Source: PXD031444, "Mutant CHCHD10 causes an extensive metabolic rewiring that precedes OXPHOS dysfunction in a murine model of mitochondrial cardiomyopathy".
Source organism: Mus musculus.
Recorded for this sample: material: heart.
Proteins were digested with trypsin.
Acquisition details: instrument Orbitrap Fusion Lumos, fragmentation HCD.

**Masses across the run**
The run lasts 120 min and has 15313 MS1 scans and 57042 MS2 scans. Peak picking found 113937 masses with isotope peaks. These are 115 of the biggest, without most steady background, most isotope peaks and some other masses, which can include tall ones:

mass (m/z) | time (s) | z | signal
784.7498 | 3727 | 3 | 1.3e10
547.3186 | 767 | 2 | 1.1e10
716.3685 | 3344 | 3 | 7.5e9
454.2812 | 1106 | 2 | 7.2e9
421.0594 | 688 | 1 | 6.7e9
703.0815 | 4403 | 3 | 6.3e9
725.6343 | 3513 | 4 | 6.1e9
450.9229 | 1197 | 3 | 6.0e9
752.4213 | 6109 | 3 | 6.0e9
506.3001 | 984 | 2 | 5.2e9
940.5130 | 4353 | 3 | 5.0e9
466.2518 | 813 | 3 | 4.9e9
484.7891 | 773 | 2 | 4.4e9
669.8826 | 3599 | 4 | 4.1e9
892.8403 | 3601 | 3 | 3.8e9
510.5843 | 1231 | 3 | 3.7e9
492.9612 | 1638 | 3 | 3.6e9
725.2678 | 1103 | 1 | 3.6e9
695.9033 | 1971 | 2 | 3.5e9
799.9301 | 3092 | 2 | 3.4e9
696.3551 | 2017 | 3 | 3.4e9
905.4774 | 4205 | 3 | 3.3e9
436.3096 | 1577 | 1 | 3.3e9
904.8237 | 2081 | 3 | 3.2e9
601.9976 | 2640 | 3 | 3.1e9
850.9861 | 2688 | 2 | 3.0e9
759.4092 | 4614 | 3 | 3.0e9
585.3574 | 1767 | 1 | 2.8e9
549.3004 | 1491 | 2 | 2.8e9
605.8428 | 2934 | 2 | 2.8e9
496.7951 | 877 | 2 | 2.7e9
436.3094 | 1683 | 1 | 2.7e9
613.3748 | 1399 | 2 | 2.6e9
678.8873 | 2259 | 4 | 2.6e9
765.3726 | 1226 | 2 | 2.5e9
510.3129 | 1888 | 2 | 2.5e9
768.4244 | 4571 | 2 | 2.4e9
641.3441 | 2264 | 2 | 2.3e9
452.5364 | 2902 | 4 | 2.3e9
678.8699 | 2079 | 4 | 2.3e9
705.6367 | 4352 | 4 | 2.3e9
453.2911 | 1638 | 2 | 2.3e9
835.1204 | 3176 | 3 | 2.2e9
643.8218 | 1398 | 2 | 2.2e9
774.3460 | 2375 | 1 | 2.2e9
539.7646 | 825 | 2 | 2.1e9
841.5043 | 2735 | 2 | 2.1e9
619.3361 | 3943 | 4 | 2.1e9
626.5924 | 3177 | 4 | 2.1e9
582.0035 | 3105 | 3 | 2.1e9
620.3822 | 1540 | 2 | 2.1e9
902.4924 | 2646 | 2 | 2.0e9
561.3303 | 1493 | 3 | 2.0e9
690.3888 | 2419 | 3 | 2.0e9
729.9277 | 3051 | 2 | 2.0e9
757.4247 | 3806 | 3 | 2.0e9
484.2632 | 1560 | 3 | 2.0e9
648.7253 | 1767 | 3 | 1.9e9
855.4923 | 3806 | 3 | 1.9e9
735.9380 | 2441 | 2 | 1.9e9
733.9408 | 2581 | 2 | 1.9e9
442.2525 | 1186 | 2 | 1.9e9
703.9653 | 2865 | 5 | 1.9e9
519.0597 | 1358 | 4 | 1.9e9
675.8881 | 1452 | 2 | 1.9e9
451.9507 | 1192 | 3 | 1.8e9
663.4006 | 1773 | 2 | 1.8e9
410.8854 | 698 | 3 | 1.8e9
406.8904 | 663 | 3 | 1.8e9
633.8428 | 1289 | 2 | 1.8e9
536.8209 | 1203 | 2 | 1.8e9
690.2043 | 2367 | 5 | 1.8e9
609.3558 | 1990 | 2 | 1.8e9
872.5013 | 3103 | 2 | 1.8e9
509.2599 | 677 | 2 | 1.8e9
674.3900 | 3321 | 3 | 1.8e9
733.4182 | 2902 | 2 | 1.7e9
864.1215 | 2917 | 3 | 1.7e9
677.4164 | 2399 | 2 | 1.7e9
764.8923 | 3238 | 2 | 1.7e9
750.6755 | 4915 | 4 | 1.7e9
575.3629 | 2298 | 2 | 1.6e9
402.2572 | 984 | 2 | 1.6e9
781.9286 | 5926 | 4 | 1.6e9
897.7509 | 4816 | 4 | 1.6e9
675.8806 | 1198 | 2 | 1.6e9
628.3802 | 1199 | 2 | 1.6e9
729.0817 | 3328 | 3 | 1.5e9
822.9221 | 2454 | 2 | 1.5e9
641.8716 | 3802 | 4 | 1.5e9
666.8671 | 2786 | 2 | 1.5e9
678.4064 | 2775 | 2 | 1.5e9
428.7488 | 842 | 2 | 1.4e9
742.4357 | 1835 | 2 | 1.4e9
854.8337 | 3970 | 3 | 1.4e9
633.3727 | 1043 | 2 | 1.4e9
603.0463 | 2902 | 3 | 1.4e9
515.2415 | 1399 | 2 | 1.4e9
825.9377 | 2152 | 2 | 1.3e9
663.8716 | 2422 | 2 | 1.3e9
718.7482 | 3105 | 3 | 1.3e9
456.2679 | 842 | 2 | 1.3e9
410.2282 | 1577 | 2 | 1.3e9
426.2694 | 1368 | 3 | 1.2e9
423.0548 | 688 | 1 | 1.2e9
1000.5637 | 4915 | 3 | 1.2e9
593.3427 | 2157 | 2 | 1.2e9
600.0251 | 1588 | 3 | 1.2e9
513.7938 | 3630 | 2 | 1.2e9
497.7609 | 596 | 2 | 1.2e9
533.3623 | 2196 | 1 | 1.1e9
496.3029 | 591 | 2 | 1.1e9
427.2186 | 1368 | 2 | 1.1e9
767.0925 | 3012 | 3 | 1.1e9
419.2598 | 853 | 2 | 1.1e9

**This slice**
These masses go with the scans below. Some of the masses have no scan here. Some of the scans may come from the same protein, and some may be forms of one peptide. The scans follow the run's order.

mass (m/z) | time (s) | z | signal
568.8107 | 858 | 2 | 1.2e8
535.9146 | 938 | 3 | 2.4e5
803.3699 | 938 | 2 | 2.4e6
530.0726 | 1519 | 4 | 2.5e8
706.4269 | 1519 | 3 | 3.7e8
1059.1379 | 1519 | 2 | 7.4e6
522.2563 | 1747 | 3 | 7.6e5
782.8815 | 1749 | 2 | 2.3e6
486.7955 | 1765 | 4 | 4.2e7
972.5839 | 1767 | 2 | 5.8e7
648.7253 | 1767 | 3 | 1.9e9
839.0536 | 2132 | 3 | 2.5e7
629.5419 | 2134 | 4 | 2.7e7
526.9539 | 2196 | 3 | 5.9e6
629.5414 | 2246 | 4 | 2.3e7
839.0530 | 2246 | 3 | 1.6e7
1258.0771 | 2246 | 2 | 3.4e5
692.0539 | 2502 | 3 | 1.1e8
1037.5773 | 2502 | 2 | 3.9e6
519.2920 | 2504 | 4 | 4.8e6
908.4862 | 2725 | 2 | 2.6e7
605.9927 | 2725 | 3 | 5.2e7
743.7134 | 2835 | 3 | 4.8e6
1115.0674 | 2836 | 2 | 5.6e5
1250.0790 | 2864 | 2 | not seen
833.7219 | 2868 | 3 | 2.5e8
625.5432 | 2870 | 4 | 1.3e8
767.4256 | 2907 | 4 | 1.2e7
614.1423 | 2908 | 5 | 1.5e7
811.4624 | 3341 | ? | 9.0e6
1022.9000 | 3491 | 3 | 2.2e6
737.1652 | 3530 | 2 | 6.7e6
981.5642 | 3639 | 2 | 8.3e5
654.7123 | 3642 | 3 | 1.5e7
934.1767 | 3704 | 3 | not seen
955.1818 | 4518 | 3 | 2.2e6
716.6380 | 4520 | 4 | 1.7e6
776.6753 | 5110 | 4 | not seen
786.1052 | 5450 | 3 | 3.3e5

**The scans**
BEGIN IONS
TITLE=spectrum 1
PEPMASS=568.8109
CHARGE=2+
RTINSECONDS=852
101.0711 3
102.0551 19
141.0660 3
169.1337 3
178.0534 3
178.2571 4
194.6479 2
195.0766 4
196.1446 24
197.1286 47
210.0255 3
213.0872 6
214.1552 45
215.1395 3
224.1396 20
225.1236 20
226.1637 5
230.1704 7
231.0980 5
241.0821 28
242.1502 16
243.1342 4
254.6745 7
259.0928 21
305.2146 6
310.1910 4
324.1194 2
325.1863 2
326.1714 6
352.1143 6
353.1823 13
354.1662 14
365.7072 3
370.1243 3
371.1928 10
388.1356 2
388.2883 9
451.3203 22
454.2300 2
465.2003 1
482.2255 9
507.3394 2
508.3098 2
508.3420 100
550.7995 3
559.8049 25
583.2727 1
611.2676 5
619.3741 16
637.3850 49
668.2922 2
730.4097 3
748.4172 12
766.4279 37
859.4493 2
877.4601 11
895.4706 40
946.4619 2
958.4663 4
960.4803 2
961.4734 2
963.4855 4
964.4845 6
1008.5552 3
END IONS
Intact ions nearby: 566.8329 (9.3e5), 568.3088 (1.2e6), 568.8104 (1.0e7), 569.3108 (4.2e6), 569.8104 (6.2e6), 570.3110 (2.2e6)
Matched peaks:
y(1) 451.32
y(2) 508.34
y(3) 637.39
y(4) 766.43
y(5) 895.47
y(6) 1008.56
b(2) 242.15
b(3) 371.19
y(3)-H2O 619.37
y(4)-H2O 748.42
y(5)-H2O 877.46
b(2)-H2O 224.14
b(2)-NH3 225.12
b(3)-H2O 353.18
b(3)-NH3 354.17
b(4)-H2O 482.23
b(5)-H2O 611.27
b(6)-H2O 668.29
a(1) 101.07
a(2) 214.16
precursor-H2O^2 559.80
internal-LE-CO 215.14
internal-EE-CO 231.10
internal-EE-H2O 241.08
internal-LE 243.13
internal-EE 259.09
internal-EEE-H2O 370.12
internal-EEE 388.14
immonium E 102.06
whole tag 305.21
Assignment: QLEEEGK(tmtpro)
How sure: secure
Protein: Myosin-6 (Myh6, Q02566)

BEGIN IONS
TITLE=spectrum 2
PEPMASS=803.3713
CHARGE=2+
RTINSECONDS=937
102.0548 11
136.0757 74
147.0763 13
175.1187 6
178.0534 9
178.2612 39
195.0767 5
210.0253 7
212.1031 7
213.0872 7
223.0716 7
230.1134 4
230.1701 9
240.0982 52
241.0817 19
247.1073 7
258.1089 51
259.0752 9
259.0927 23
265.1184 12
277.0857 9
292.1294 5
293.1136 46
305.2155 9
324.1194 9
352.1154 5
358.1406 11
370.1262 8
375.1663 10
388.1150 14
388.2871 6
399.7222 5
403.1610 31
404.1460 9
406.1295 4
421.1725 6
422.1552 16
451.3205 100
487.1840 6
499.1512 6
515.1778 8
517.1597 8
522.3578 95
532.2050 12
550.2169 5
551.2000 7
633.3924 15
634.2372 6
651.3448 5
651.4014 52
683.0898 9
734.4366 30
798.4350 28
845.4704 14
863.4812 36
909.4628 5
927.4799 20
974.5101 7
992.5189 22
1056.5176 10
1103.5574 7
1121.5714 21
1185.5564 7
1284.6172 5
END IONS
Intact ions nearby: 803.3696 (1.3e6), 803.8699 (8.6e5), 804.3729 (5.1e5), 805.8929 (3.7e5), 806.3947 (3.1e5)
Matched peaks:
y(1) 451.32
y(2) 522.36
y(3) 651.40
y(4) 798.44
y(5) 927.48
y(6) 1056.52
y(7) 1185.56
b(2) 258.11
b(3) 421.17
b(4) 550.22
y(3)-H2O 633.39
y(4)-CH4SO 734.44
y(5)-CH4SO 863.48
y(5)-H2O 909.46
y(6)-CH4SO 992.52
y(7)-CH4SO 1121.57
b(2)-H2O 240.10
b(2)-NH3 241.08
b(3)-H2O 403.16
b(3)-NH3 404.15
b(4)-H2O 532.21
a(1) 102.05
a(2) 230.11
internal-EM(ox)-H2O 259.08
internal-EE 259.09
internal-YE-CO 265.12
internal-EM(ox) 277.09
internal-QY 292.13
internal-YE 293.11
internal-EEM(ox)-H2O 388.12
internal-EEM(ox) 406.13
internal-YEE 422.16
internal-YEEE 551.20
immonium Y 136.08
whole tag 305.22
Assignment: EQYEEEM(ox)EAK(tmtpro)
How sure: secure
Protein: Myosin-6 (Myh6, Q02566)

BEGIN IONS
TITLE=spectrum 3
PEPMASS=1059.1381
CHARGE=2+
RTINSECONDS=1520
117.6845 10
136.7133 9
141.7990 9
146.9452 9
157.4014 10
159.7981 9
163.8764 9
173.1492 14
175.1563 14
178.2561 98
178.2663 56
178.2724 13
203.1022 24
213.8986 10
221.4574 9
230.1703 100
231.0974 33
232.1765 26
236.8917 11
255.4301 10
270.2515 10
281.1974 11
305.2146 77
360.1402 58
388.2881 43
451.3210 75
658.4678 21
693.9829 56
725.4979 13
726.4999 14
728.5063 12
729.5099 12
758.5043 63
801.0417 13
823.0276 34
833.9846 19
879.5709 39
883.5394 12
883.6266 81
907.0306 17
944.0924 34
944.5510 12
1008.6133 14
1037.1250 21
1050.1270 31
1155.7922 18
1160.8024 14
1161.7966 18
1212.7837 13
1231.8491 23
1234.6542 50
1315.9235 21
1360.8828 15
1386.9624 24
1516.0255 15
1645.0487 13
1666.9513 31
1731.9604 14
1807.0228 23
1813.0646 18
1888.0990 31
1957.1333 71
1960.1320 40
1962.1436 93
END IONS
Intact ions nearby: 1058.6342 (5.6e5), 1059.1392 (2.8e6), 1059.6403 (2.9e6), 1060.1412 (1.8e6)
Matched peaks:
y(1) 451.32
y(2) 883.63
y(3) 1315.92
y(4) 1386.96
y(5)^2 758.50
y(6) 1645.05
y(6)^2 823.03
y(7)^2 879.57
y(8)^2 944.09
y(9)^2 1008.61
b(2) 231.10
b(3) 360.14
b(8) 1234.65
b(9) 1666.95
b(9)^2 833.98
a(2) 203.10
precursor-H2O^2 1050.13
whole tag 305.21
Assignment: TEELEEAK(tmtpro)K(tmtpro)K(tmtpro)
How sure: secure
Protein: Myosin-6 (Myh6, Q02566) (or a close relative)

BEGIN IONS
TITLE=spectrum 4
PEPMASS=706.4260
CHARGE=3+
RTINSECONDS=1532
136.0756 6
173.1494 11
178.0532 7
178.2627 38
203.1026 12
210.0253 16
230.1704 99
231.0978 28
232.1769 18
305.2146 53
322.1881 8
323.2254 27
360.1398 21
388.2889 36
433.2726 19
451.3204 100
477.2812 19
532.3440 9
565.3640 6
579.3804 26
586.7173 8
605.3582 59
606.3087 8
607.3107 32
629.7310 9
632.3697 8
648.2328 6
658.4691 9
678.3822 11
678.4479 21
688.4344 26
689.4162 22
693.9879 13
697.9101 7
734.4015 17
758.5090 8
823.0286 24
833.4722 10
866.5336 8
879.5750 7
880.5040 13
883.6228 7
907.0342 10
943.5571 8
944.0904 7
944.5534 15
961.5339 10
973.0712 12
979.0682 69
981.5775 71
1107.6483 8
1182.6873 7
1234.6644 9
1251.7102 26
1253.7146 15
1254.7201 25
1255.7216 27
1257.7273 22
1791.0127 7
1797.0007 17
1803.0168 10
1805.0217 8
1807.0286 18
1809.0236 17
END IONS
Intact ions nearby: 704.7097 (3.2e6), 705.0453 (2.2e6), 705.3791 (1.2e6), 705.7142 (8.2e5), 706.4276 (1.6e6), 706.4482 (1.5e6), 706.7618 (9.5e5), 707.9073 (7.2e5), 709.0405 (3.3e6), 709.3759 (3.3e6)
Same neutral mass as scan 3, at another charge and at about the same time. The peaks in common include scan 3's b(3), b(8), y(1), y(2), y(5)^2, y(6)^2, y(7)^2 and y(8)^2.
Matched peaks:
y(1) 451.32
y(2) 883.62
y(3)^2 658.47
y(4)^2 693.99
y(5)^2 758.51
y(6)^2 823.03
y(7)^2 879.58
y(7)^3 586.72
y(8)^2 944.09
y(8)^3 629.73
b(2) 231.10
b(3) 360.14
b(8) 1234.66
a(2) 203.10
whole tag 305.21
Assignment: TEELEEAK(tmtpro)K(tmtpro)K(tmtpro)
How sure: secure
Protein: Myosin-6 (Myh6, Q02566) (or a close relative)

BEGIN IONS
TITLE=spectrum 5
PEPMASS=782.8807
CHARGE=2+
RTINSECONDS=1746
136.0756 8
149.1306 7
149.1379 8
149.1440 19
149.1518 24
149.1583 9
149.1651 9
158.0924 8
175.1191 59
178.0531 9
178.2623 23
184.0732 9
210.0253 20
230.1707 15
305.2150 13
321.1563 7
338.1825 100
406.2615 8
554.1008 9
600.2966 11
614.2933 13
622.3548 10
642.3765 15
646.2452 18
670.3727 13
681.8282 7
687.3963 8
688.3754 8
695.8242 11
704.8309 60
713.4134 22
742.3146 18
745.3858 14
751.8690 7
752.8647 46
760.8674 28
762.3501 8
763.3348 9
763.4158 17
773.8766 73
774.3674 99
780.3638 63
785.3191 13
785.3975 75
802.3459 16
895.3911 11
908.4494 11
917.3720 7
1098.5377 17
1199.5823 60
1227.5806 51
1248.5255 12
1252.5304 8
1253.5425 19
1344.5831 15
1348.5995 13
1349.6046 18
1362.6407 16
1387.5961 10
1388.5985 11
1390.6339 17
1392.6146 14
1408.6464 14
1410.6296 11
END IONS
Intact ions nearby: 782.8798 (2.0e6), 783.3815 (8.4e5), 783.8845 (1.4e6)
Matched peaks:
y(1) 175.12
y(2) 338.18
y(6) 780.36
y(7) 895.39
b(1) 406.26
b(3) 670.37
b(4) 785.40
b(7) 1098.54
b(8) 1227.58
b(9) 1390.63
y(1)-NH3 158.09
y(2)-NH3 321.16
y(6)-H2O 762.35
y(6)-NH3 763.33
a(3) 642.38
a(8) 1199.58
a(9) 1362.64
precursor-H2O^2 773.88
precursor-NH3^2 774.37
immonium Y 136.08
whole tag 305.22
Assignment: (tmtpro)-TLEDQANEYR, carrying a sodium ion in place of a proton (+21.982 Da) at an undetermined site
How sure: probable
Protein: Myosin-6 (Myh6, Q02566)

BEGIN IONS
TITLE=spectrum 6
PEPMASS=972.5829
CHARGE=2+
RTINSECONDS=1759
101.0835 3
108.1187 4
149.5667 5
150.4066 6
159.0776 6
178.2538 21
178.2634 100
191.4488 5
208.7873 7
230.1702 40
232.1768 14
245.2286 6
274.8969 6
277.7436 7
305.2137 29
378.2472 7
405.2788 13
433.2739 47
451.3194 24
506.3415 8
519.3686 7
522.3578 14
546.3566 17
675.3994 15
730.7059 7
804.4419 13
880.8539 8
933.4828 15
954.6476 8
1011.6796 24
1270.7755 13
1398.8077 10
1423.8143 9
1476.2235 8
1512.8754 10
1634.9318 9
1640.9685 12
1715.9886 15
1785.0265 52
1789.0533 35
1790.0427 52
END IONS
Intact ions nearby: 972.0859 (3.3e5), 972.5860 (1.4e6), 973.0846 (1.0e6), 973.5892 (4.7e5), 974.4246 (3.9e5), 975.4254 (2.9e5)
Matched peaks:
y(1) 451.32
y(2) 522.36
y(4) 1011.68
y(4)^2 506.34
y(7) 1398.81
b(1) 433.27
b(2) 546.36
b(3) 675.40
b(4) 804.44
b(5) 933.48
a(1) 405.28
whole tag 305.21
Assignment: (tmtpro)-QLEEEGK(tmtpro)AK(tmtpro)
How sure: secure
Protein: Myosin-6 (Myh6, Q02566)

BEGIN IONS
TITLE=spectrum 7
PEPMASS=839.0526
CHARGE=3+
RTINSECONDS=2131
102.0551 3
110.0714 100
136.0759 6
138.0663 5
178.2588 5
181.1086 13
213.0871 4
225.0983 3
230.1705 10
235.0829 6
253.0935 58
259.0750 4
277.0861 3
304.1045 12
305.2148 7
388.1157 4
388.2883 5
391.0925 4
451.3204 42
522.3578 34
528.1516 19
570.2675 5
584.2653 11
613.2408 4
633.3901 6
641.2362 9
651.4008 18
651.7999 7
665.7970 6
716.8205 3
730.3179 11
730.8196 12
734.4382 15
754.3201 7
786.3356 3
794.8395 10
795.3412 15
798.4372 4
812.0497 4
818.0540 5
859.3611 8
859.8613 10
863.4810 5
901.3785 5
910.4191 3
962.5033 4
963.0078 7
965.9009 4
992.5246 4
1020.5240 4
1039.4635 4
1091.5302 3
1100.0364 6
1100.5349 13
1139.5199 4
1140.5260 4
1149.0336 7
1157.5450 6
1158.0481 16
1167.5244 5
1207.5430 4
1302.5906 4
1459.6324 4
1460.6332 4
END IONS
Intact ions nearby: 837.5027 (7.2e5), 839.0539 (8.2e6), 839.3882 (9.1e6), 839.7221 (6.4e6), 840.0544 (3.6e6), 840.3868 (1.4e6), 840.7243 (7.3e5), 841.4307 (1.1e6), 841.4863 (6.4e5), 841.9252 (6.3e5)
Relative to scan 2, the neutral mass is about 909.41 Da heavier. The peaks in common include scan 2's y(1), y(2), y(3) and y(4). Shifted by that mass: scan 2's b(2) to 1167.52 (b(9) here), b(4) to 1459.63 (b(11) here).
Matched peaks:
y(1) 451.32
y(2) 522.36
y(3) 651.40
y(4) 798.44
b(2) 253.09
b(4) 528.15
b(5) 641.24
b(6) 754.32
b(7) 910.42
b(8) 1039.46
b(9) 1167.52
b(9)^2 584.27
b(10)^2 665.80
b(11) 1459.63
b(11)^2 730.32
b(12)^2 794.84
b(13)^2 859.36
y(3)-H2O 633.39
y(4)-CH4SO 734.44
y(5)-CH4SO 863.48
y(6)-CH4SO 992.52
b(2)-H2O 235.08
a(2) 225.10
a(5) 613.24
internal-EM(ox)-H2O 259.08
internal-EM(ox) 277.09
internal-DC(cam)D 391.09
immonium E 102.06
immonium H 110.07
immonium Y 136.08
whole tag 305.21
b(11)^2 M+1 730.82
b(12)^2 M+1 795.34
b(13)^2 M+1 859.86
b(11) M+1 1460.63
Assignment: HDC(cam)DLLREQYEEEM(ox)EAK(tmtpro)
How sure: secure
Protein: Myosin-6 (Myh6, Q02566)

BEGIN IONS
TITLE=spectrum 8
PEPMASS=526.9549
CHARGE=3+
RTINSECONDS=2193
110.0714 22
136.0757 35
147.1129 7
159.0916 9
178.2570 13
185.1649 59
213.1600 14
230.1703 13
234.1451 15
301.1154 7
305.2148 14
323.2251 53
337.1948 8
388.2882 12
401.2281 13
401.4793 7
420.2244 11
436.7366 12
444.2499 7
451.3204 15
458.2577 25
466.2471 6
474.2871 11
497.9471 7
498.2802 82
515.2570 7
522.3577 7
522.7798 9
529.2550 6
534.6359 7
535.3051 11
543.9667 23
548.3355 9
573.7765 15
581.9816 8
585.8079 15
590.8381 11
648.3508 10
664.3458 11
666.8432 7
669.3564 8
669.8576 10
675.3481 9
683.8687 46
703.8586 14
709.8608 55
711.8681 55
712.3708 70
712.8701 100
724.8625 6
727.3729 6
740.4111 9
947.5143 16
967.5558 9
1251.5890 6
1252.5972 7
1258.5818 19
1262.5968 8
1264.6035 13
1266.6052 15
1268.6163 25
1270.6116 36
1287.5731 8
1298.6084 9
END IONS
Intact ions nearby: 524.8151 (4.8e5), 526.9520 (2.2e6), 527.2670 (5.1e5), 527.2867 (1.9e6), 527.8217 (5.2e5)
Matched peaks:
y(1) 451.32
y(2) 522.36
y(3)^2 337.19
y(5)^2 458.26
y(6)^2 522.78
b(2) 535.31
b(3) 664.35
whole tag 305.21
Assignment: (tmtpro)-TEELEEAK(tmtpro) plus a sodium ion in place of a proton (+21.982 Da), site not determined
How sure: outside chance
Protein: Myosin-6 (Myh6, Q02566) (or a close relative), if the peptide is right

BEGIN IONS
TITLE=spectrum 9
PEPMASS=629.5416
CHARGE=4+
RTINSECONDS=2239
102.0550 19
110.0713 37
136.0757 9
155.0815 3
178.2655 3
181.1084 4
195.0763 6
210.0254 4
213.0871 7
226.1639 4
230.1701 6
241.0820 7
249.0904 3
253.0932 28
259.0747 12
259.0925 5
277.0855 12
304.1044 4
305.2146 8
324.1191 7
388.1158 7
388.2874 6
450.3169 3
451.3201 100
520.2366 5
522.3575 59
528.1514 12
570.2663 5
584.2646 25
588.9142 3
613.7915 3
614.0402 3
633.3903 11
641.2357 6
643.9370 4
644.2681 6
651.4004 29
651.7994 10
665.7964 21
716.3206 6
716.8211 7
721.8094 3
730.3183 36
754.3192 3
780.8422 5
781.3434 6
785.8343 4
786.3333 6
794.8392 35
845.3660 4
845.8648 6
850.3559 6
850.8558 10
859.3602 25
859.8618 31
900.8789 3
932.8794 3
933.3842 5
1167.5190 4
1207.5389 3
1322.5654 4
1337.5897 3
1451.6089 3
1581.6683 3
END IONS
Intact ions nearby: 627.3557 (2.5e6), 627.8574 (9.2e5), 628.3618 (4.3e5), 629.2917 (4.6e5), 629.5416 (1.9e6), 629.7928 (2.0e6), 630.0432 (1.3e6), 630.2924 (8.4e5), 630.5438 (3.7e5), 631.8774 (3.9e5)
The same neutral mass as scan 7, in a different charge state, but 2 min later. Shared peaks include that scan's b(9)^2, b(10)^2, b(11)^2, b(12)^2, b(13)^2, y(1), y(2) and y(3).
Matched peaks:
y(1) 451.32
y(1)^2 226.16
y(2) 522.36
y(3) 651.40
b(2) 253.09
b(4) 528.15
b(5) 641.24
b(6) 754.32
b(8)^2 520.24
b(9) 1167.52
b(9)^2 584.26
b(10)^2 665.80
b(11)^2 730.32
b(12)^2 794.84
b(13)^2 859.36
b(14)^2 932.88
y(3)-H2O 633.39
b(11)-NH3^2 721.81
b(12)-H2O^2 785.83
b(12)-NH3^2 786.33
b(13)-H2O^2 850.36
internal-EE-H2O 241.08
internal-EM(ox)-CO 249.09
internal-EM(ox)-H2O 259.07
internal-EE 259.09
internal-EM(ox) 277.09
immonium E 102.06
immonium H 110.07
immonium Y 136.08
whole tag 305.21
b(13)-H2O^2 M+1 850.86
b(13)^2 M+1 859.86
b(14)^2 M+1 933.38
Assignment: HDC(cam)DLLREQYEEEM(ox)EAK(tmtpro)
How sure: secure
Protein: Myosin-6 (Myh6, Q02566)

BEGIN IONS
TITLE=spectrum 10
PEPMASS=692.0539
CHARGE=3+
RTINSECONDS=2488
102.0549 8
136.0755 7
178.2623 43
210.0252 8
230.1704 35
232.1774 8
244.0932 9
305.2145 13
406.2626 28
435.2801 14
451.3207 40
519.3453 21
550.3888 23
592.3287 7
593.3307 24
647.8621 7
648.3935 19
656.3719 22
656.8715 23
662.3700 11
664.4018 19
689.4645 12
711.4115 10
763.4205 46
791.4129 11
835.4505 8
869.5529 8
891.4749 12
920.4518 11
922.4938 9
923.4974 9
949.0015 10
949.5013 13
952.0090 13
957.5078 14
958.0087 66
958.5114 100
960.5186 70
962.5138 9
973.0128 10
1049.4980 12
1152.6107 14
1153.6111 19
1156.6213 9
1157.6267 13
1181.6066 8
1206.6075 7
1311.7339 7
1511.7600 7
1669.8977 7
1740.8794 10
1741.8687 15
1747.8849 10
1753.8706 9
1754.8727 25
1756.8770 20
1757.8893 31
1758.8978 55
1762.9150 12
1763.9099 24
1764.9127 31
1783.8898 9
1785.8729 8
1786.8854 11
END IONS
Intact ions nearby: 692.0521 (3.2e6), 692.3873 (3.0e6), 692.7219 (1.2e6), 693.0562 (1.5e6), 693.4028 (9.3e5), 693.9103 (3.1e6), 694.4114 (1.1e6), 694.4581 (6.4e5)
Matched peaks:
y(1) 451.32
y(2) 550.39
y(4) 869.55
y(4)^2 435.28
y(8) 1311.73
y(8)^2 656.37
b(1) 406.26
b(2) 519.35
b(3) 648.39
b(4) 763.42
b(5) 891.47
b(6) 962.51
y(3)-NH3 689.46
y(8)-NH3^2 647.86
immonium E 102.05
immonium Y 136.08
whole tag 305.21
y(8)^2 M+1 656.87
Assignment: (tmtpro)-TLEDQANEYRVK(tmtpro)
How sure: secure
Protein: Myosin-6 (Myh6, Q02566)

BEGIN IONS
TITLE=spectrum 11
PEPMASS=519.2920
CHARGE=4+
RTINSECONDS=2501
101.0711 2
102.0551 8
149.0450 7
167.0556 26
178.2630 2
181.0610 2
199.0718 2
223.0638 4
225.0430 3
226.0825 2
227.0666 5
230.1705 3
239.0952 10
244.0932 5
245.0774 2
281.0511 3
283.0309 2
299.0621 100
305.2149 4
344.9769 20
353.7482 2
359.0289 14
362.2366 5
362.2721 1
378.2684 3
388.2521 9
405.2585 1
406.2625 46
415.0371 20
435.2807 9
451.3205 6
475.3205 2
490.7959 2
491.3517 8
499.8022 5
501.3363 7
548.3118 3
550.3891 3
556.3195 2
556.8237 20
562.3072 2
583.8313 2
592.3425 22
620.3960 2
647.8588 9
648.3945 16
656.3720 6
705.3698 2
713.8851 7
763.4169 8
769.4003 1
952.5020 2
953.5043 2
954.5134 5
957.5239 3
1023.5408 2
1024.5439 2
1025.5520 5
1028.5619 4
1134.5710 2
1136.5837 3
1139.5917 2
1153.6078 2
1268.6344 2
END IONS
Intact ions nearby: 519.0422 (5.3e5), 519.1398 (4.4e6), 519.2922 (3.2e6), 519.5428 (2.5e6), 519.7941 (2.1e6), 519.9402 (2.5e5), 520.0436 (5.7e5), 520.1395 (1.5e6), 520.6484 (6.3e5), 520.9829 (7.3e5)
Same neutral mass as scan 10, at another charge and at about the same time. The peaks in common include that scan's b(1), b(3), b(4), y(1), y(2), y(4)^2 and y(8)^2.
Matched peaks:
y(1) 451.32
y(2) 550.39
y(3)^2 353.75
y(4)^2 435.28
y(5)^2 499.80
y(6)^2 556.82
y(7)^2 592.34
y(8)^2 656.37
y(9)^2 713.89
b(1) 406.26
b(3) 648.39
b(4) 763.42
y(5)-H2O^2 490.80
y(6)-NH3^2 548.31
y(7)-NH3^2 583.83
y(8)-NH3^2 647.86
y(9)-NH3^2 705.37
y(10)-H2O^2 769.40
b(2)-H2O 501.34
a(1) 378.27
a(2) 491.35
a(3) 620.40
immonium Q 101.07
immonium E 102.06
whole tag 305.21
Assignment: (tmtpro)-TLEDQANEYRVK(tmtpro)
How sure: secure
Protein: Myosin-6 (Myh6, Q02566)

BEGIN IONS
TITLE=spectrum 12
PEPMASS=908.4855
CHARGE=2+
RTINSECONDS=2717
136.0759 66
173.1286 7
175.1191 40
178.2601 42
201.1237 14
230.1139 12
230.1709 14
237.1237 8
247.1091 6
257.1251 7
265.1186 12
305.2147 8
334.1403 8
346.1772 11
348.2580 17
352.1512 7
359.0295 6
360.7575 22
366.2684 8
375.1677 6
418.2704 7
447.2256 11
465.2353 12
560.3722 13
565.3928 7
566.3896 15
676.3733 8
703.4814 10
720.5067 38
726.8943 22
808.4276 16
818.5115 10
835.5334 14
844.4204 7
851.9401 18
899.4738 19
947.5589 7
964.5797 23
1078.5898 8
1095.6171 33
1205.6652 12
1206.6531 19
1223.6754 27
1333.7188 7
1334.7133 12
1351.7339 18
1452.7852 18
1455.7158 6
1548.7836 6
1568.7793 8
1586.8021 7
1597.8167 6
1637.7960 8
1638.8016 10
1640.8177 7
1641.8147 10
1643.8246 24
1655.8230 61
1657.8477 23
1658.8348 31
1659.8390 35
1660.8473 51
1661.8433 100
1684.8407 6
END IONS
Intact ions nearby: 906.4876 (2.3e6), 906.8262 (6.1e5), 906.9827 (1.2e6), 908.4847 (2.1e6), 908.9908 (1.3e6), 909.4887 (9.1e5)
Matched peaks:
y(1) 175.12
y(3) 720.51
y(4) 835.53
y(5) 964.58
y(6) 1095.62
y(7) 1223.68
y(8) 1351.73
y(8)^2 676.37
y(9) 1452.79
y(9)^2 726.89
y(10)^2 808.43
y(11)^2 851.94
b(2) 201.12
b(4) 465.24
y(3)-NH3 703.48
y(4)-NH3 818.51
y(5)-NH3 947.56
y(6)-NH3 1078.59
y(7)-H2O 1205.67
y(7)-NH3 1206.65
y(8)-H2O 1333.72
y(8)-NH3 1334.71
b(3)-H2O 346.18
b(4)-H2O 447.23
a(2) 173.13
precursor-H2O^2 899.47
internal-TQ 230.11
internal-YT-CO 237.12
internal-YT-H2O 247.11
internal-QQ 257.13
internal-YT 265.12
internal-SYT-H2O 334.14
internal-SYT 352.15
immonium Y 136.08
whole tag 305.21
Assignment: LSYTQQMEDLK(tmtpro)R
How sure: secure
Protein: Myosin-6 (Myh6, Q02566)

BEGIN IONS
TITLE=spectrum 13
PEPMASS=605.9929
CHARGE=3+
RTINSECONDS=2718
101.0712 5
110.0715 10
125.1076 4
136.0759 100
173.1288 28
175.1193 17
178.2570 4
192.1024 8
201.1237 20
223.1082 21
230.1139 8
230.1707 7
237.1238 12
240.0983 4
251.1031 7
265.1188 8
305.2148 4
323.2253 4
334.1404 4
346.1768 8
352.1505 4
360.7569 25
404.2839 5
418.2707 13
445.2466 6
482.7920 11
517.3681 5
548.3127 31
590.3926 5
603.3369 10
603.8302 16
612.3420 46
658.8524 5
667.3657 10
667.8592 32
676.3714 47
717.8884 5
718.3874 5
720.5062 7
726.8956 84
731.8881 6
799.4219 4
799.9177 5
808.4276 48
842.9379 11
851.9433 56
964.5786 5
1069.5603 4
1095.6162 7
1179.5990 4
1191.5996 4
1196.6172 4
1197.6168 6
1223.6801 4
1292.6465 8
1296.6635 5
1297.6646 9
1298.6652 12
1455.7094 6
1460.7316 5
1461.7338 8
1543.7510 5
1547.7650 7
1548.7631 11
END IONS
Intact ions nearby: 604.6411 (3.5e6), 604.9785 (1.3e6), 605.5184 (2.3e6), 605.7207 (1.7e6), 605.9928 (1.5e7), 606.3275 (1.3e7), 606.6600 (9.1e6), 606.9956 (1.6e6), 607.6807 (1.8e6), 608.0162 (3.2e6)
Same neutral mass as scan 12, at another charge and at about the same time. Recurring here: that scan's y(3), y(5), y(6), y(7), y(8)^2, y(9)^2, y(10)^2 and y(11)^2.
Matched peaks:
y(1) 175.12
y(3) 720.51
y(3)^2 360.76
y(4)^2 418.27
y(5) 964.58
y(5)^2 482.79
y(6) 1095.62
y(6)^2 548.31
y(7) 1223.68
y(7)^2 612.34
y(8)^2 676.37
y(9)^2 726.90
y(10)^2 808.43
y(11)^2 851.94
b(2) 201.12
y(2)-NH3 590.39
y(7)-H2O^2 603.34
y(7)-NH3^2 603.83
y(8)-H2O^2 667.37
y(8)-NH3^2 667.86
y(9)-H2O^2 717.89
y(9)-NH3^2 718.39
y(10)-H2O^2 799.42
y(10)-NH3^2 799.92
y(11)-H2O^2 842.94
b(3)-H2O 346.18
a(2) 173.13
internal-SY-CO 223.11
internal-TQ 230.11
internal-YT-CO 237.12
internal-SY 251.10
internal-YT 265.12
internal-SYT-H2O 334.14
internal-SYT 352.15
immonium Q 101.07
immonium Y 136.08
whole tag 305.21
Assignment: LSYTQQMEDLK(tmtpro)R
How sure: secure
Protein: Myosin-6 (Myh6, Q02566)

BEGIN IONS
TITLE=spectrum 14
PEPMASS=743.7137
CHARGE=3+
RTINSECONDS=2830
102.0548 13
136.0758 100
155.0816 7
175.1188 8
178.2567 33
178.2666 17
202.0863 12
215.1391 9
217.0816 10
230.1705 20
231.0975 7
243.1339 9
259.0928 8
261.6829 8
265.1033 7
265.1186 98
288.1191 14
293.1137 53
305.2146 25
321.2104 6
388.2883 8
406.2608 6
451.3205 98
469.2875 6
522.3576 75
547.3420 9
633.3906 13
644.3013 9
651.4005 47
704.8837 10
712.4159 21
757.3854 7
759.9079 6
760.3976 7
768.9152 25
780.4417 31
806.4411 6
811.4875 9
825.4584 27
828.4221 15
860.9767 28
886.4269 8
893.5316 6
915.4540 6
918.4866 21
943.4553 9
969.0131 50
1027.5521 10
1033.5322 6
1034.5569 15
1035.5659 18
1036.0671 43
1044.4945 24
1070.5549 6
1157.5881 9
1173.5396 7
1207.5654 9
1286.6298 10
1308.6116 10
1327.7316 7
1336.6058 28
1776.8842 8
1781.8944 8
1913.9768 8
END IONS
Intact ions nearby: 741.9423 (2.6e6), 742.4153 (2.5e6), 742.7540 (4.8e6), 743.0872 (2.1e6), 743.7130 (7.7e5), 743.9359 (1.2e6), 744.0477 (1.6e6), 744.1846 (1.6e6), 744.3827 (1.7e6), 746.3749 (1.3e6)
Matched peaks:
y(1) 451.32
y(2) 522.36
y(2)^2 261.68
y(3) 651.40
y(4) 780.44
y(5) 893.53
y(9)^2 704.88
y(10)^2 768.92
y(11)^2 825.46
y(12)^2 860.98
y(13)^2 918.49
y(14)^2 969.01
y(15)^2 1033.53
b(2) 293.11
b(10) 1207.57
b(11) 1336.61
y(3)-H2O 633.39
y(10)-H2O^2 759.91
y(10)-NH3^2 760.40
a(2) 265.12
a(11) 1308.61
internal-EL-CO 215.14
internal-TD 217.08
internal-ET 231.10
internal-EL 243.13
internal-EE 259.09
internal-TDA 288.12
internal-AIQR 469.29
immonium E 102.05
immonium Y 136.08
whole tag 305.21
Assignment: YETDAIQRTEELEEAK(tmtpro)
How sure: secure
Protein: Myosin-6 (Myh6, Q02566) (or a close relative)

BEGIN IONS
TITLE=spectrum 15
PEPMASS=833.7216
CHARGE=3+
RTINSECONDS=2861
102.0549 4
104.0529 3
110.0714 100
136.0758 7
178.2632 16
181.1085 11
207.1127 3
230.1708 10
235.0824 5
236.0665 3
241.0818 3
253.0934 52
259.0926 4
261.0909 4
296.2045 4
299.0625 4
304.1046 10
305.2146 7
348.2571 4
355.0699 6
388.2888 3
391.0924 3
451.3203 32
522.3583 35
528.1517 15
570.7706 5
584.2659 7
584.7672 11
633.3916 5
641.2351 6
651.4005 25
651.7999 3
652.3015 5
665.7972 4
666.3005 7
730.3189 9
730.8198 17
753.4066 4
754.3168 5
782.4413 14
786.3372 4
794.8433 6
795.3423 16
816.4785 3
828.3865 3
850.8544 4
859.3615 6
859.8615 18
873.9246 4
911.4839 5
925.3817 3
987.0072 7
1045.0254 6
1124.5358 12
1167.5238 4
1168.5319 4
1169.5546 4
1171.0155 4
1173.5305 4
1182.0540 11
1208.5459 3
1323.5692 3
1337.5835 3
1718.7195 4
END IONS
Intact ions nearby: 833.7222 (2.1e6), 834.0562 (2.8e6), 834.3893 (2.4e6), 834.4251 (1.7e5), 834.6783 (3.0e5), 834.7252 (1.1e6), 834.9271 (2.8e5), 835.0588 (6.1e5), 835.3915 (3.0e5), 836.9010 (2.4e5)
Relative to scan 7, the neutral mass is about 15.99 Da lighter. The peaks in common include scan 7's b(9)^2, b(10)^2, b(11)^2, b(12)^2, b(13)^2, y(1), y(2) and y(3). Moved by the same mass: scan 7's y(4) to 782.44.
Matched peaks:
y(1) 451.32
y(2) 522.36
y(3) 651.40
y(4) 782.44
y(5) 911.48
b(2) 253.09
b(4) 528.15
b(5) 641.24
b(6) 754.32
b(9) 1167.52
b(9)^2 584.27
b(10)^2 665.80
b(11)^2 730.32
b(12)^2 794.84
b(13)^2 859.36
y(3)-H2O 633.39
b(2)-H2O 235.08
b(13)-NH3^2 850.85
internal-EE-H2O 241.08
internal-EE 259.09
internal-EM 261.09
internal-DC(cam)D 391.09
immonium E 102.05
immonium M 104.05
immonium H 110.07
immonium Y 136.08
whole tag 305.21
b(10)^2 M+1 666.30
b(9) M+1 1168.53
Assignment: HDC(cam)DLLREQYEEEMEAK(tmtpro)
How sure: secure
Protein: Myosin-6 (Myh6, Q02566)

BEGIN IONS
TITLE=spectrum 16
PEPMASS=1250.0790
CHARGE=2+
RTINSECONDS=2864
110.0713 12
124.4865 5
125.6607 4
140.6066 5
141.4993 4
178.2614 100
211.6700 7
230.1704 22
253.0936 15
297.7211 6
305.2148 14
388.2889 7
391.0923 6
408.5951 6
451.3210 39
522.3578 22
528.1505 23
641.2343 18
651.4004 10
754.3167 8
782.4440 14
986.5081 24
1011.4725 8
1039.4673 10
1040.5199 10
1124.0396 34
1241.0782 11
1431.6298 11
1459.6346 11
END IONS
Same neutral mass as scan 15, at another charge and at about the same time. Recurring here: that scan's b(2), b(4), b(5), b(6), y(1), y(2), y(3) and y(4).
Matched peaks:
y(1) 451.32
y(2) 522.36
y(3) 651.40
y(4) 782.44
y(6) 1040.52
y(13)^2 986.51
y(15)^2 1124.04
b(2) 253.09
b(4) 528.15
b(5) 641.23
b(6) 754.32
b(8) 1039.47
b(11) 1459.63
a(8) 1011.47
a(11) 1431.63
precursor-H2O^2 1241.08
internal-DC(cam)D 391.09
immonium H 110.07
whole tag 305.21
Assignment: HDC(cam)DLLREQYEEEMEAK(tmtpro)
How sure: secure
Protein: Myosin-6 (Myh6, Q02566)

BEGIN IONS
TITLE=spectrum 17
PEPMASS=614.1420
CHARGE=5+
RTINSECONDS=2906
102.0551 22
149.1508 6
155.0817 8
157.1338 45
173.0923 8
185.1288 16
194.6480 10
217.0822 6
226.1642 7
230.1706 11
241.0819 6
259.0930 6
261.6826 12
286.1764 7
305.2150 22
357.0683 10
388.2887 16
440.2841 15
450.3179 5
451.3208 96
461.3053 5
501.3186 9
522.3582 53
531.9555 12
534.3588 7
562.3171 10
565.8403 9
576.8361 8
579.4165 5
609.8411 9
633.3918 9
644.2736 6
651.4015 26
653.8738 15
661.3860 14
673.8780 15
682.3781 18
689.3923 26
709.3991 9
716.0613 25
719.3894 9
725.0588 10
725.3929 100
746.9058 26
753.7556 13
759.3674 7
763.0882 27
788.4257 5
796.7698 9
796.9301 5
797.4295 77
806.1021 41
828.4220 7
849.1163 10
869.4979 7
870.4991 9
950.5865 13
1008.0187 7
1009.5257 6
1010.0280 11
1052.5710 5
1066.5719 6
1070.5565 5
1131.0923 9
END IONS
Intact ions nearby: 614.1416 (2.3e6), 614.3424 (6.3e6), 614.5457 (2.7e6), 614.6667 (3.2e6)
Against scan 14, this peptide measures about 837.55 Da heavier. The peaks in common include that scan's y(1), y(2), y(2)^2 and y(3).
Matched peaks:
y(1) 451.32
y(1)^2 226.16
y(2) 522.36
y(2)^2 261.68
y(3) 651.40
b(3)^2 501.32
b(4)^2 565.84
b(6)^2 673.88
b(7)^2 709.40
b(12)^3 682.38
b(13)^3 725.39
b(14)^3 763.09
b(15)^3 806.10
b(16)^3 849.12
y(3)-H2O 633.39
internal-AI-CO 157.13
internal-AI 185.13
internal-TD 217.08
internal-EE-H2O 241.08
internal-EE 259.09
immonium E 102.06
whole tag 305.22
Assignment: (tmtpro)-TK(tmtpro)YETDAIQRTEELEEAK(tmtpro)
How sure: secure
Protein: Myosin-6 (Myh6, Q02566) (or a close relative)

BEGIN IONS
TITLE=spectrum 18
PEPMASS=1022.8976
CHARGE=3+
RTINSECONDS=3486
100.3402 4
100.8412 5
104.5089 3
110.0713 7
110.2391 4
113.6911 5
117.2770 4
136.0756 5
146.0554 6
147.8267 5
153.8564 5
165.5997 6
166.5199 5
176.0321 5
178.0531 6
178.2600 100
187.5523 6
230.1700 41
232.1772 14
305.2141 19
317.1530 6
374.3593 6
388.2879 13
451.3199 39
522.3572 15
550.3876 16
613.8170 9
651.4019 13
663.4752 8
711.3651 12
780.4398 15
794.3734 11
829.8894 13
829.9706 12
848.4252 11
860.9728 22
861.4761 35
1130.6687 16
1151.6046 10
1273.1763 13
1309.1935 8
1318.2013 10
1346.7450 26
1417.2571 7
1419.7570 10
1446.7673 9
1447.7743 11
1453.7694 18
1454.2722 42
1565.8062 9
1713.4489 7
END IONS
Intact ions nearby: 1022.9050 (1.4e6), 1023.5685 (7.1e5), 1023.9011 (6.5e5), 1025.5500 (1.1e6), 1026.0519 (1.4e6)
The same neutral mass as scan 17, at another charge, but 10 min later. The peaks in common include that scan's y(1), y(2) and y(3).
Matched peaks:
y(1) 451.32
y(2) 522.36
y(3) 651.40
y(4) 780.44
y(7) 1151.60
y(12)^2 860.97
b(4) 1130.67
b(6) 1346.75
b(9)^2 829.97
b(16)^2 1273.18
immonium Y 136.08
whole tag 305.21
y(12)^2 M+1 861.48
Assignment: (tmtpro)-TK(tmtpro)YETDAIQRTEELEEAK(tmtpro)
How sure: probable
Protein: Myosin-6 (Myh6, Q02566) (or a close relative)

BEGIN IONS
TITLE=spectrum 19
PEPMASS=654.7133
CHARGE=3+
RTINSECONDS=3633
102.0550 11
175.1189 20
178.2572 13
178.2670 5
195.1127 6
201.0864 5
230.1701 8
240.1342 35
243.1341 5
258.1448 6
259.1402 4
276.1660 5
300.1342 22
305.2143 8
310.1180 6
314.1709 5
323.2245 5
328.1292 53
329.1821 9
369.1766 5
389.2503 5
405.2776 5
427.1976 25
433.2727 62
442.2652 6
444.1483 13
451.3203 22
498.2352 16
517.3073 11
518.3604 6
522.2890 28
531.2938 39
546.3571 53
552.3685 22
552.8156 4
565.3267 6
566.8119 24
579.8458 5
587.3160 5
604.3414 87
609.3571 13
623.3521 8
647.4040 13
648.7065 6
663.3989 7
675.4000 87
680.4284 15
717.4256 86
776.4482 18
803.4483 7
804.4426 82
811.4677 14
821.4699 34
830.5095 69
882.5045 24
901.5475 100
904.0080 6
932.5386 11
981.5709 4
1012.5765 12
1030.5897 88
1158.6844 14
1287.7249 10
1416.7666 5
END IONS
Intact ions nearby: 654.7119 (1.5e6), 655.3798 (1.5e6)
Matched peaks:
y(1) 175.12
y(2) 276.17
y(3) 389.25
y(4) 517.31
y(5) 604.34
y(6) 717.43
y(7) 830.51
y(8) 901.55
y(9) 1030.59
b(5) 932.54
b(6)^2 531.29
b(7)^2 566.81
b(8)^2 623.35
y(2)-NH3 259.14
y(5)-NH3 587.32
y(9)-H2O 1012.58
b(6)-H2O^2 522.29
precursor-H2O^3 648.71
internal-EA 201.09
internal-LE 243.13
internal-EAL 314.17
internal-ISQ 329.18
internal-LISQ 442.27
immonium E 102.06
whole tag 305.21
Assignment: QLEEK(tmtpro)EALISQLTR
How sure: secure
Protein: Myosin-6 (Myh6, Q02566)

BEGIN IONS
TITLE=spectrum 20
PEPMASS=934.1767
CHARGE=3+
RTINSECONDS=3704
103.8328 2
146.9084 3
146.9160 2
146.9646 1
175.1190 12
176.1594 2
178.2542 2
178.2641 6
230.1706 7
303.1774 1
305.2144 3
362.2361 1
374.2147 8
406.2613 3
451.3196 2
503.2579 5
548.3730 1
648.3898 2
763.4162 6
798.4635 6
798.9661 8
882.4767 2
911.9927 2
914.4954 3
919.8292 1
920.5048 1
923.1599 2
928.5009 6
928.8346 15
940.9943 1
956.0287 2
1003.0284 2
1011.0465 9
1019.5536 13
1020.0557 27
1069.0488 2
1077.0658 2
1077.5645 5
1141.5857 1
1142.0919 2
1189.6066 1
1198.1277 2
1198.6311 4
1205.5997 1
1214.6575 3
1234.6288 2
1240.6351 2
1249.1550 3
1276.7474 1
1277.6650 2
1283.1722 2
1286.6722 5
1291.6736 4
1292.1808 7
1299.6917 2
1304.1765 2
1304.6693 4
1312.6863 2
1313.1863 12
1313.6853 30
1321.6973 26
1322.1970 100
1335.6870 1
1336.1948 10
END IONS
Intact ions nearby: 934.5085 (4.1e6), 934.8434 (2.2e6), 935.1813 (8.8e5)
Against scan 10, the neutral mass is about 726.37 Da heavier. Recurring here: scan 10's b(1), b(3) and b(4). Moved by the same mass, divided by the ion's charge: that scan's y(2) to 1276.75 (y(8) here), y(4)^2 to 798.46 (y(10)^2 here), y(8)^2 to 1019.55 (y(14)^2 here).
Matched peaks:
y(1) 175.12
y(2) 303.18
y(3) 374.21
y(4) 503.26
y(8) 1276.75
y(10)^2 798.46
y(14)^2 1019.55
y(15)^2 1077.07
y(16)^2 1141.59
y(17)^2 1198.13
b(1) 406.26
b(3) 648.39
b(4) 763.42
b(8) 1205.60
y(14)-NH3^2 1011.05
y(17)-NH3^2 1189.61
b(12)-NH3^2 1020.06
precursor-NH3^3 928.50
whole tag 305.21
y(10)^2 M+1 798.97
precursor-NH3^3 M+1 928.83
y(15)^2 M+1 1077.56
y(16)^2 M+1 1142.09
y(17)^2 M+1 1198.63
Assignment: (tmtpro)-TLEDQANEYRVK(tmtpro)LEEAQR
How sure: secure
Protein: Myosin-6 (Myh6, Q02566)

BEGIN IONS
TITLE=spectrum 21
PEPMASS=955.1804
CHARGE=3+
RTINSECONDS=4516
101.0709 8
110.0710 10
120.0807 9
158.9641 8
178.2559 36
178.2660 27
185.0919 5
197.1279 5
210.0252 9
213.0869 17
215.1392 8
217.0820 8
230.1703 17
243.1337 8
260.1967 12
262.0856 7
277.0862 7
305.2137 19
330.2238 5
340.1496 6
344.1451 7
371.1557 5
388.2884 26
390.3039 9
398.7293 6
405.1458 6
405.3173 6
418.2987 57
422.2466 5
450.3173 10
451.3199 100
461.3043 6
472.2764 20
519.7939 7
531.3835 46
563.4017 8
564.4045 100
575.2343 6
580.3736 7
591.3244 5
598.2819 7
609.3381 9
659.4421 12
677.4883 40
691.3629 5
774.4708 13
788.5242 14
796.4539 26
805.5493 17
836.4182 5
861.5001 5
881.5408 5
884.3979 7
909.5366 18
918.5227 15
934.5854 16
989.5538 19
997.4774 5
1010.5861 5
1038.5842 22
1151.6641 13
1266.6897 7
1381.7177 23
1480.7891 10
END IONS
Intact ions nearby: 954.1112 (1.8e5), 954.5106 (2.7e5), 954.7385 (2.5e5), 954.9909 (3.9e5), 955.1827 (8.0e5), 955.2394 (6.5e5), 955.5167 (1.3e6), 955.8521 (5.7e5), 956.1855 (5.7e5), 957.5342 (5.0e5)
Matched peaks:
y(1) 451.32
y(2) 564.40
y(3) 677.49
y(4) 805.55
y(5) 934.59
b(2) 217.08
b(4) 796.45
b(4)^2 398.73
b(5) 909.54
b(6) 1038.58
b(6)^2 519.79
b(7) 1151.66
b(8) 1266.69
b(9) 1381.72
b(9)^2 691.36
b(10) 1480.79
y(4)-NH3 788.52
a(5) 881.54
a(6) 1010.59
internal-LE-CO 215.14
internal-LE 243.13
internal-NM(ox) 262.09
internal-M(ox)E 277.09
internal-LDD 344.15
internal-M(ox)EQ 405.15
immonium Q 101.07
immonium F 120.08
whole tag 305.21
Assignment: SEFK(tmtpro)LELDDVTSNM(ox)EQIIK(tmtpro)
How sure: secure
Protein: Myosin-6 (Myh6, Q02566) (or a close relative)

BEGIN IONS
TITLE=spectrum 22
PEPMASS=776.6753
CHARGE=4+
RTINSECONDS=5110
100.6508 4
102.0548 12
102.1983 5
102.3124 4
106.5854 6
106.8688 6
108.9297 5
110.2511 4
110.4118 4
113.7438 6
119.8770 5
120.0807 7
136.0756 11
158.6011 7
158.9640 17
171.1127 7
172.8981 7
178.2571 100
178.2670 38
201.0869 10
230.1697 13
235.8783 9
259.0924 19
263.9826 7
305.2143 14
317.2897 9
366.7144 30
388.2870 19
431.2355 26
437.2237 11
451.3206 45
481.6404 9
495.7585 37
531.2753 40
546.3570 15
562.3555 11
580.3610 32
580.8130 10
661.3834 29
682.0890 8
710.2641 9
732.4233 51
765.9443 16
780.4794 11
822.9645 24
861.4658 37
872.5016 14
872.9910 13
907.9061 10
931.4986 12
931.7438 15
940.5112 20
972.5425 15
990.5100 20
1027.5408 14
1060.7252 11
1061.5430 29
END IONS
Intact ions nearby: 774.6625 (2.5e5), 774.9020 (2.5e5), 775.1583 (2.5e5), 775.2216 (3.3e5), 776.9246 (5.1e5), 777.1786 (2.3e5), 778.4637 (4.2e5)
Matched peaks:
y(1) 451.32
y(2) 580.36
y(4) 780.48
y(6) 1027.54
y(8)^2 765.94
y(9)^2 822.96
y(10)^2 872.50
y(12)^2 972.54
b(2) 546.36
b(3) 661.38
b(4) 732.42
b(5) 861.47
b(6) 990.51
b(7) 1061.54
y(2)-H2O 562.36
immonium E 102.05
whole tag 305.21
Assignment: (tmtpro)-LQDAEEAVEAVNAK(tmtpro)C(cam)SSLEK(tmtpro)
How sure: secure
Protein: Myosin-6 (Myh6, Q02566) (or a close relative)

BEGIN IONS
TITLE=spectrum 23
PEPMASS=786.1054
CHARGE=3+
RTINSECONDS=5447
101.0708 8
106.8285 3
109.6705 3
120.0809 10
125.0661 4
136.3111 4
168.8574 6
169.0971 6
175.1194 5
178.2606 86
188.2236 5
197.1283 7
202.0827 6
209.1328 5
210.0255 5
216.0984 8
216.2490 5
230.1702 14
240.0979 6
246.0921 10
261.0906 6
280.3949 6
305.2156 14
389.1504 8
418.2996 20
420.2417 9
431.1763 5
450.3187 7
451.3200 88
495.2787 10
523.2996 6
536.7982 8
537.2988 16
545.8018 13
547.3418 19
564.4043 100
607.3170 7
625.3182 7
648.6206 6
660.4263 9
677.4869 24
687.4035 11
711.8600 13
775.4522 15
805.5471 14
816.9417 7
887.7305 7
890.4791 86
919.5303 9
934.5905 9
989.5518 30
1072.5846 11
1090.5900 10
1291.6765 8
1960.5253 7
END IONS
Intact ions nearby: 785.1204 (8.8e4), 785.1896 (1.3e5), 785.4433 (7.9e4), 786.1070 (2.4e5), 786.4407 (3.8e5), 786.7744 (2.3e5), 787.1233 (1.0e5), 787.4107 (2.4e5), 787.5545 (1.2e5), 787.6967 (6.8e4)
Compared with scan 21, the neutral mass is about 507.22 Da lighter. Shared peaks include scan 21's y(1), y(2), y(3), y(4) and y(5).
Matched peaks:
y(1) 451.32
y(2) 564.40
y(3) 677.49
y(4) 805.55
y(5) 934.59
b(1) 418.30
b(2) 547.34
b(3) 660.43
b(4) 775.45
b(5) 890.48
b(6) 989.55
b(7) 1090.59
b(9) 1291.68
b(7)-H2O 1072.58
internal-SN 202.08
internal-NM 246.09
internal-ME 261.09
internal-MEQ 389.15
internal-DDVT 431.18
immonium Q 101.07
whole tag 305.22
Assignment: (tmtpro)-LELDDVTSNMEQIIK(tmtpro)
How sure: secure
Protein: Myosin-6 (Myh6, Q02566) (or a close relative)

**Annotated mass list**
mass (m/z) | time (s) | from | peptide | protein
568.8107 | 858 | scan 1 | QLEEEGK(tmtpro) | Myh6
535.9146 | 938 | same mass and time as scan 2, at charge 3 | EQYEEEM(ox)EAK(tmtpro) | Myh6
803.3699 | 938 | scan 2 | EQYEEEM(ox)EAK(tmtpro) | Myh6
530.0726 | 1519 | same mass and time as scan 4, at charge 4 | TEELEEAK(tmtpro)K(tmtpro)K(tmtpro) | Myh6 (or a close relative)
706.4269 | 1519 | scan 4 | TEELEEAK(tmtpro)K(tmtpro)K(tmtpro) | Myh6 (or a close relative)
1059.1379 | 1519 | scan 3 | TEELEEAK(tmtpro)K(tmtpro)K(tmtpro) | Myh6 (or a close relative)
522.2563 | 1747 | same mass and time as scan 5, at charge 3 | (tmtpro)-TLEDQANEYR plus a sodium ion in place of a proton (+21.982 Da), site not determined | Myh6
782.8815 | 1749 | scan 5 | (tmtpro)-TLEDQANEYR with a sodium ion in place of a proton (+21.982 Da) (unlocalised) | Myh6
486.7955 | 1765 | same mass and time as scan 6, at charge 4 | (tmtpro)-QLEEEGK(tmtpro)AK(tmtpro) | Myh6
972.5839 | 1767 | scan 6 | (tmtpro)-QLEEEGK(tmtpro)AK(tmtpro) | Myh6
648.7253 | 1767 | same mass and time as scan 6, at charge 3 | (tmtpro)-QLEEEGK(tmtpro)AK(tmtpro) | Myh6
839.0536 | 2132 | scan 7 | HDC(cam)DLLREQYEEEM(ox)EAK(tmtpro) | Myh6
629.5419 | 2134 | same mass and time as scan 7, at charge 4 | HDC(cam)DLLREQYEEEM(ox)EAK(tmtpro) | Myh6
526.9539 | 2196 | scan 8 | (tmtpro)-TEELEEAK(tmtpro) + a sodium ion in place of a proton (+21.982 Da) (site open) (only a guess) | Myh6 (or a close relative), if the peptide is right
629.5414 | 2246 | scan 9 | HDC(cam)DLLREQYEEEM(ox)EAK(tmtpro) | Myh6
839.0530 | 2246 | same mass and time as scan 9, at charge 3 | HDC(cam)DLLREQYEEEM(ox)EAK(tmtpro) | Myh6
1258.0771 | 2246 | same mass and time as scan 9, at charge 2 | HDC(cam)DLLREQYEEEM(ox)EAK(tmtpro) | Myh6
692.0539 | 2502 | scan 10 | (tmtpro)-TLEDQANEYRVK(tmtpro) | Myh6
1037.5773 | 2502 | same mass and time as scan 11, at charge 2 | (tmtpro)-TLEDQANEYRVK(tmtpro) | Myh6
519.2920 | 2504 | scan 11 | (tmtpro)-TLEDQANEYRVK(tmtpro) | Myh6
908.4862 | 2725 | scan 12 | LSYTQQMEDLK(tmtpro)R | Myh6
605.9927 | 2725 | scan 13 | LSYTQQMEDLK(tmtpro)R | Myh6
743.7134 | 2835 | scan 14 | YETDAIQRTEELEEAK(tmtpro) | Myh6 (or a close relative)
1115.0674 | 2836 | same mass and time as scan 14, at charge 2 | YETDAIQRTEELEEAK(tmtpro) | Myh6 (or a close relative)
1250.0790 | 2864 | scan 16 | HDC(cam)DLLREQYEEEMEAK(tmtpro) | Myh6
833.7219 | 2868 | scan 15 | HDC(cam)DLLREQYEEEMEAK(tmtpro) | Myh6
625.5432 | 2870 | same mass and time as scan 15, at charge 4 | HDC(cam)DLLREQYEEEMEAK(tmtpro) | Myh6
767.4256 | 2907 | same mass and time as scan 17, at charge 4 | (tmtpro)-TK(tmtpro)YETDAIQRTEELEEAK(tmtpro) | Myh6 (or a close relative)
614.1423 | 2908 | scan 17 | (tmtpro)-TK(tmtpro)YETDAIQRTEELEEAK(tmtpro) | Myh6 (or a close relative)
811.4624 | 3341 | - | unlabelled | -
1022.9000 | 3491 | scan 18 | (tmtpro)-TK(tmtpro)YETDAIQRTEELEEAK(tmtpro) | Myh6 (or a close relative)
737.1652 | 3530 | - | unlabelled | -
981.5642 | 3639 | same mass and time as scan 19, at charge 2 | QLEEK(tmtpro)EALISQLTR | Myh6
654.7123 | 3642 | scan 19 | QLEEK(tmtpro)EALISQLTR | Myh6
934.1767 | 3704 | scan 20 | (tmtpro)-TLEDQANEYRVK(tmtpro)LEEAQR | Myh6
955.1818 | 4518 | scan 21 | SEFK(tmtpro)LELDDVTSNM(ox)EQIIK(tmtpro) | Myh6 (or a close relative)
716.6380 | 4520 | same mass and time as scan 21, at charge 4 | SEFK(tmtpro)LELDDVTSNM(ox)EQIIK(tmtpro) | Myh6 (or a close relative)
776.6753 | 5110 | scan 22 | (tmtpro)-LQDAEEAVEAVNAK(tmtpro)C(cam)SSLEK(tmtpro) | Myh6 (or a close relative)
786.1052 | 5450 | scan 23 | (tmtpro)-LELDDVTSNMEQIIK(tmtpro) | Myh6 (or a close relative)

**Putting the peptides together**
- Scans 1, 2, 3, 4, 5, 6, 7, 9, 10, 11, 12, 13, 14, 15, 16, 17, 18, 19, 20, 21, 22 and 23: 15 peptides of Myosin-6 (Myh6, Q02566). These scans cover residues 1224-1242, 1253-1270, 1292-1305, 1308-1328, 1340-1356, 1375-1394 and 1399-1418 of its 1938 residues. 6 of the peptides could also come from a close relative. Scan 8 may belong here too.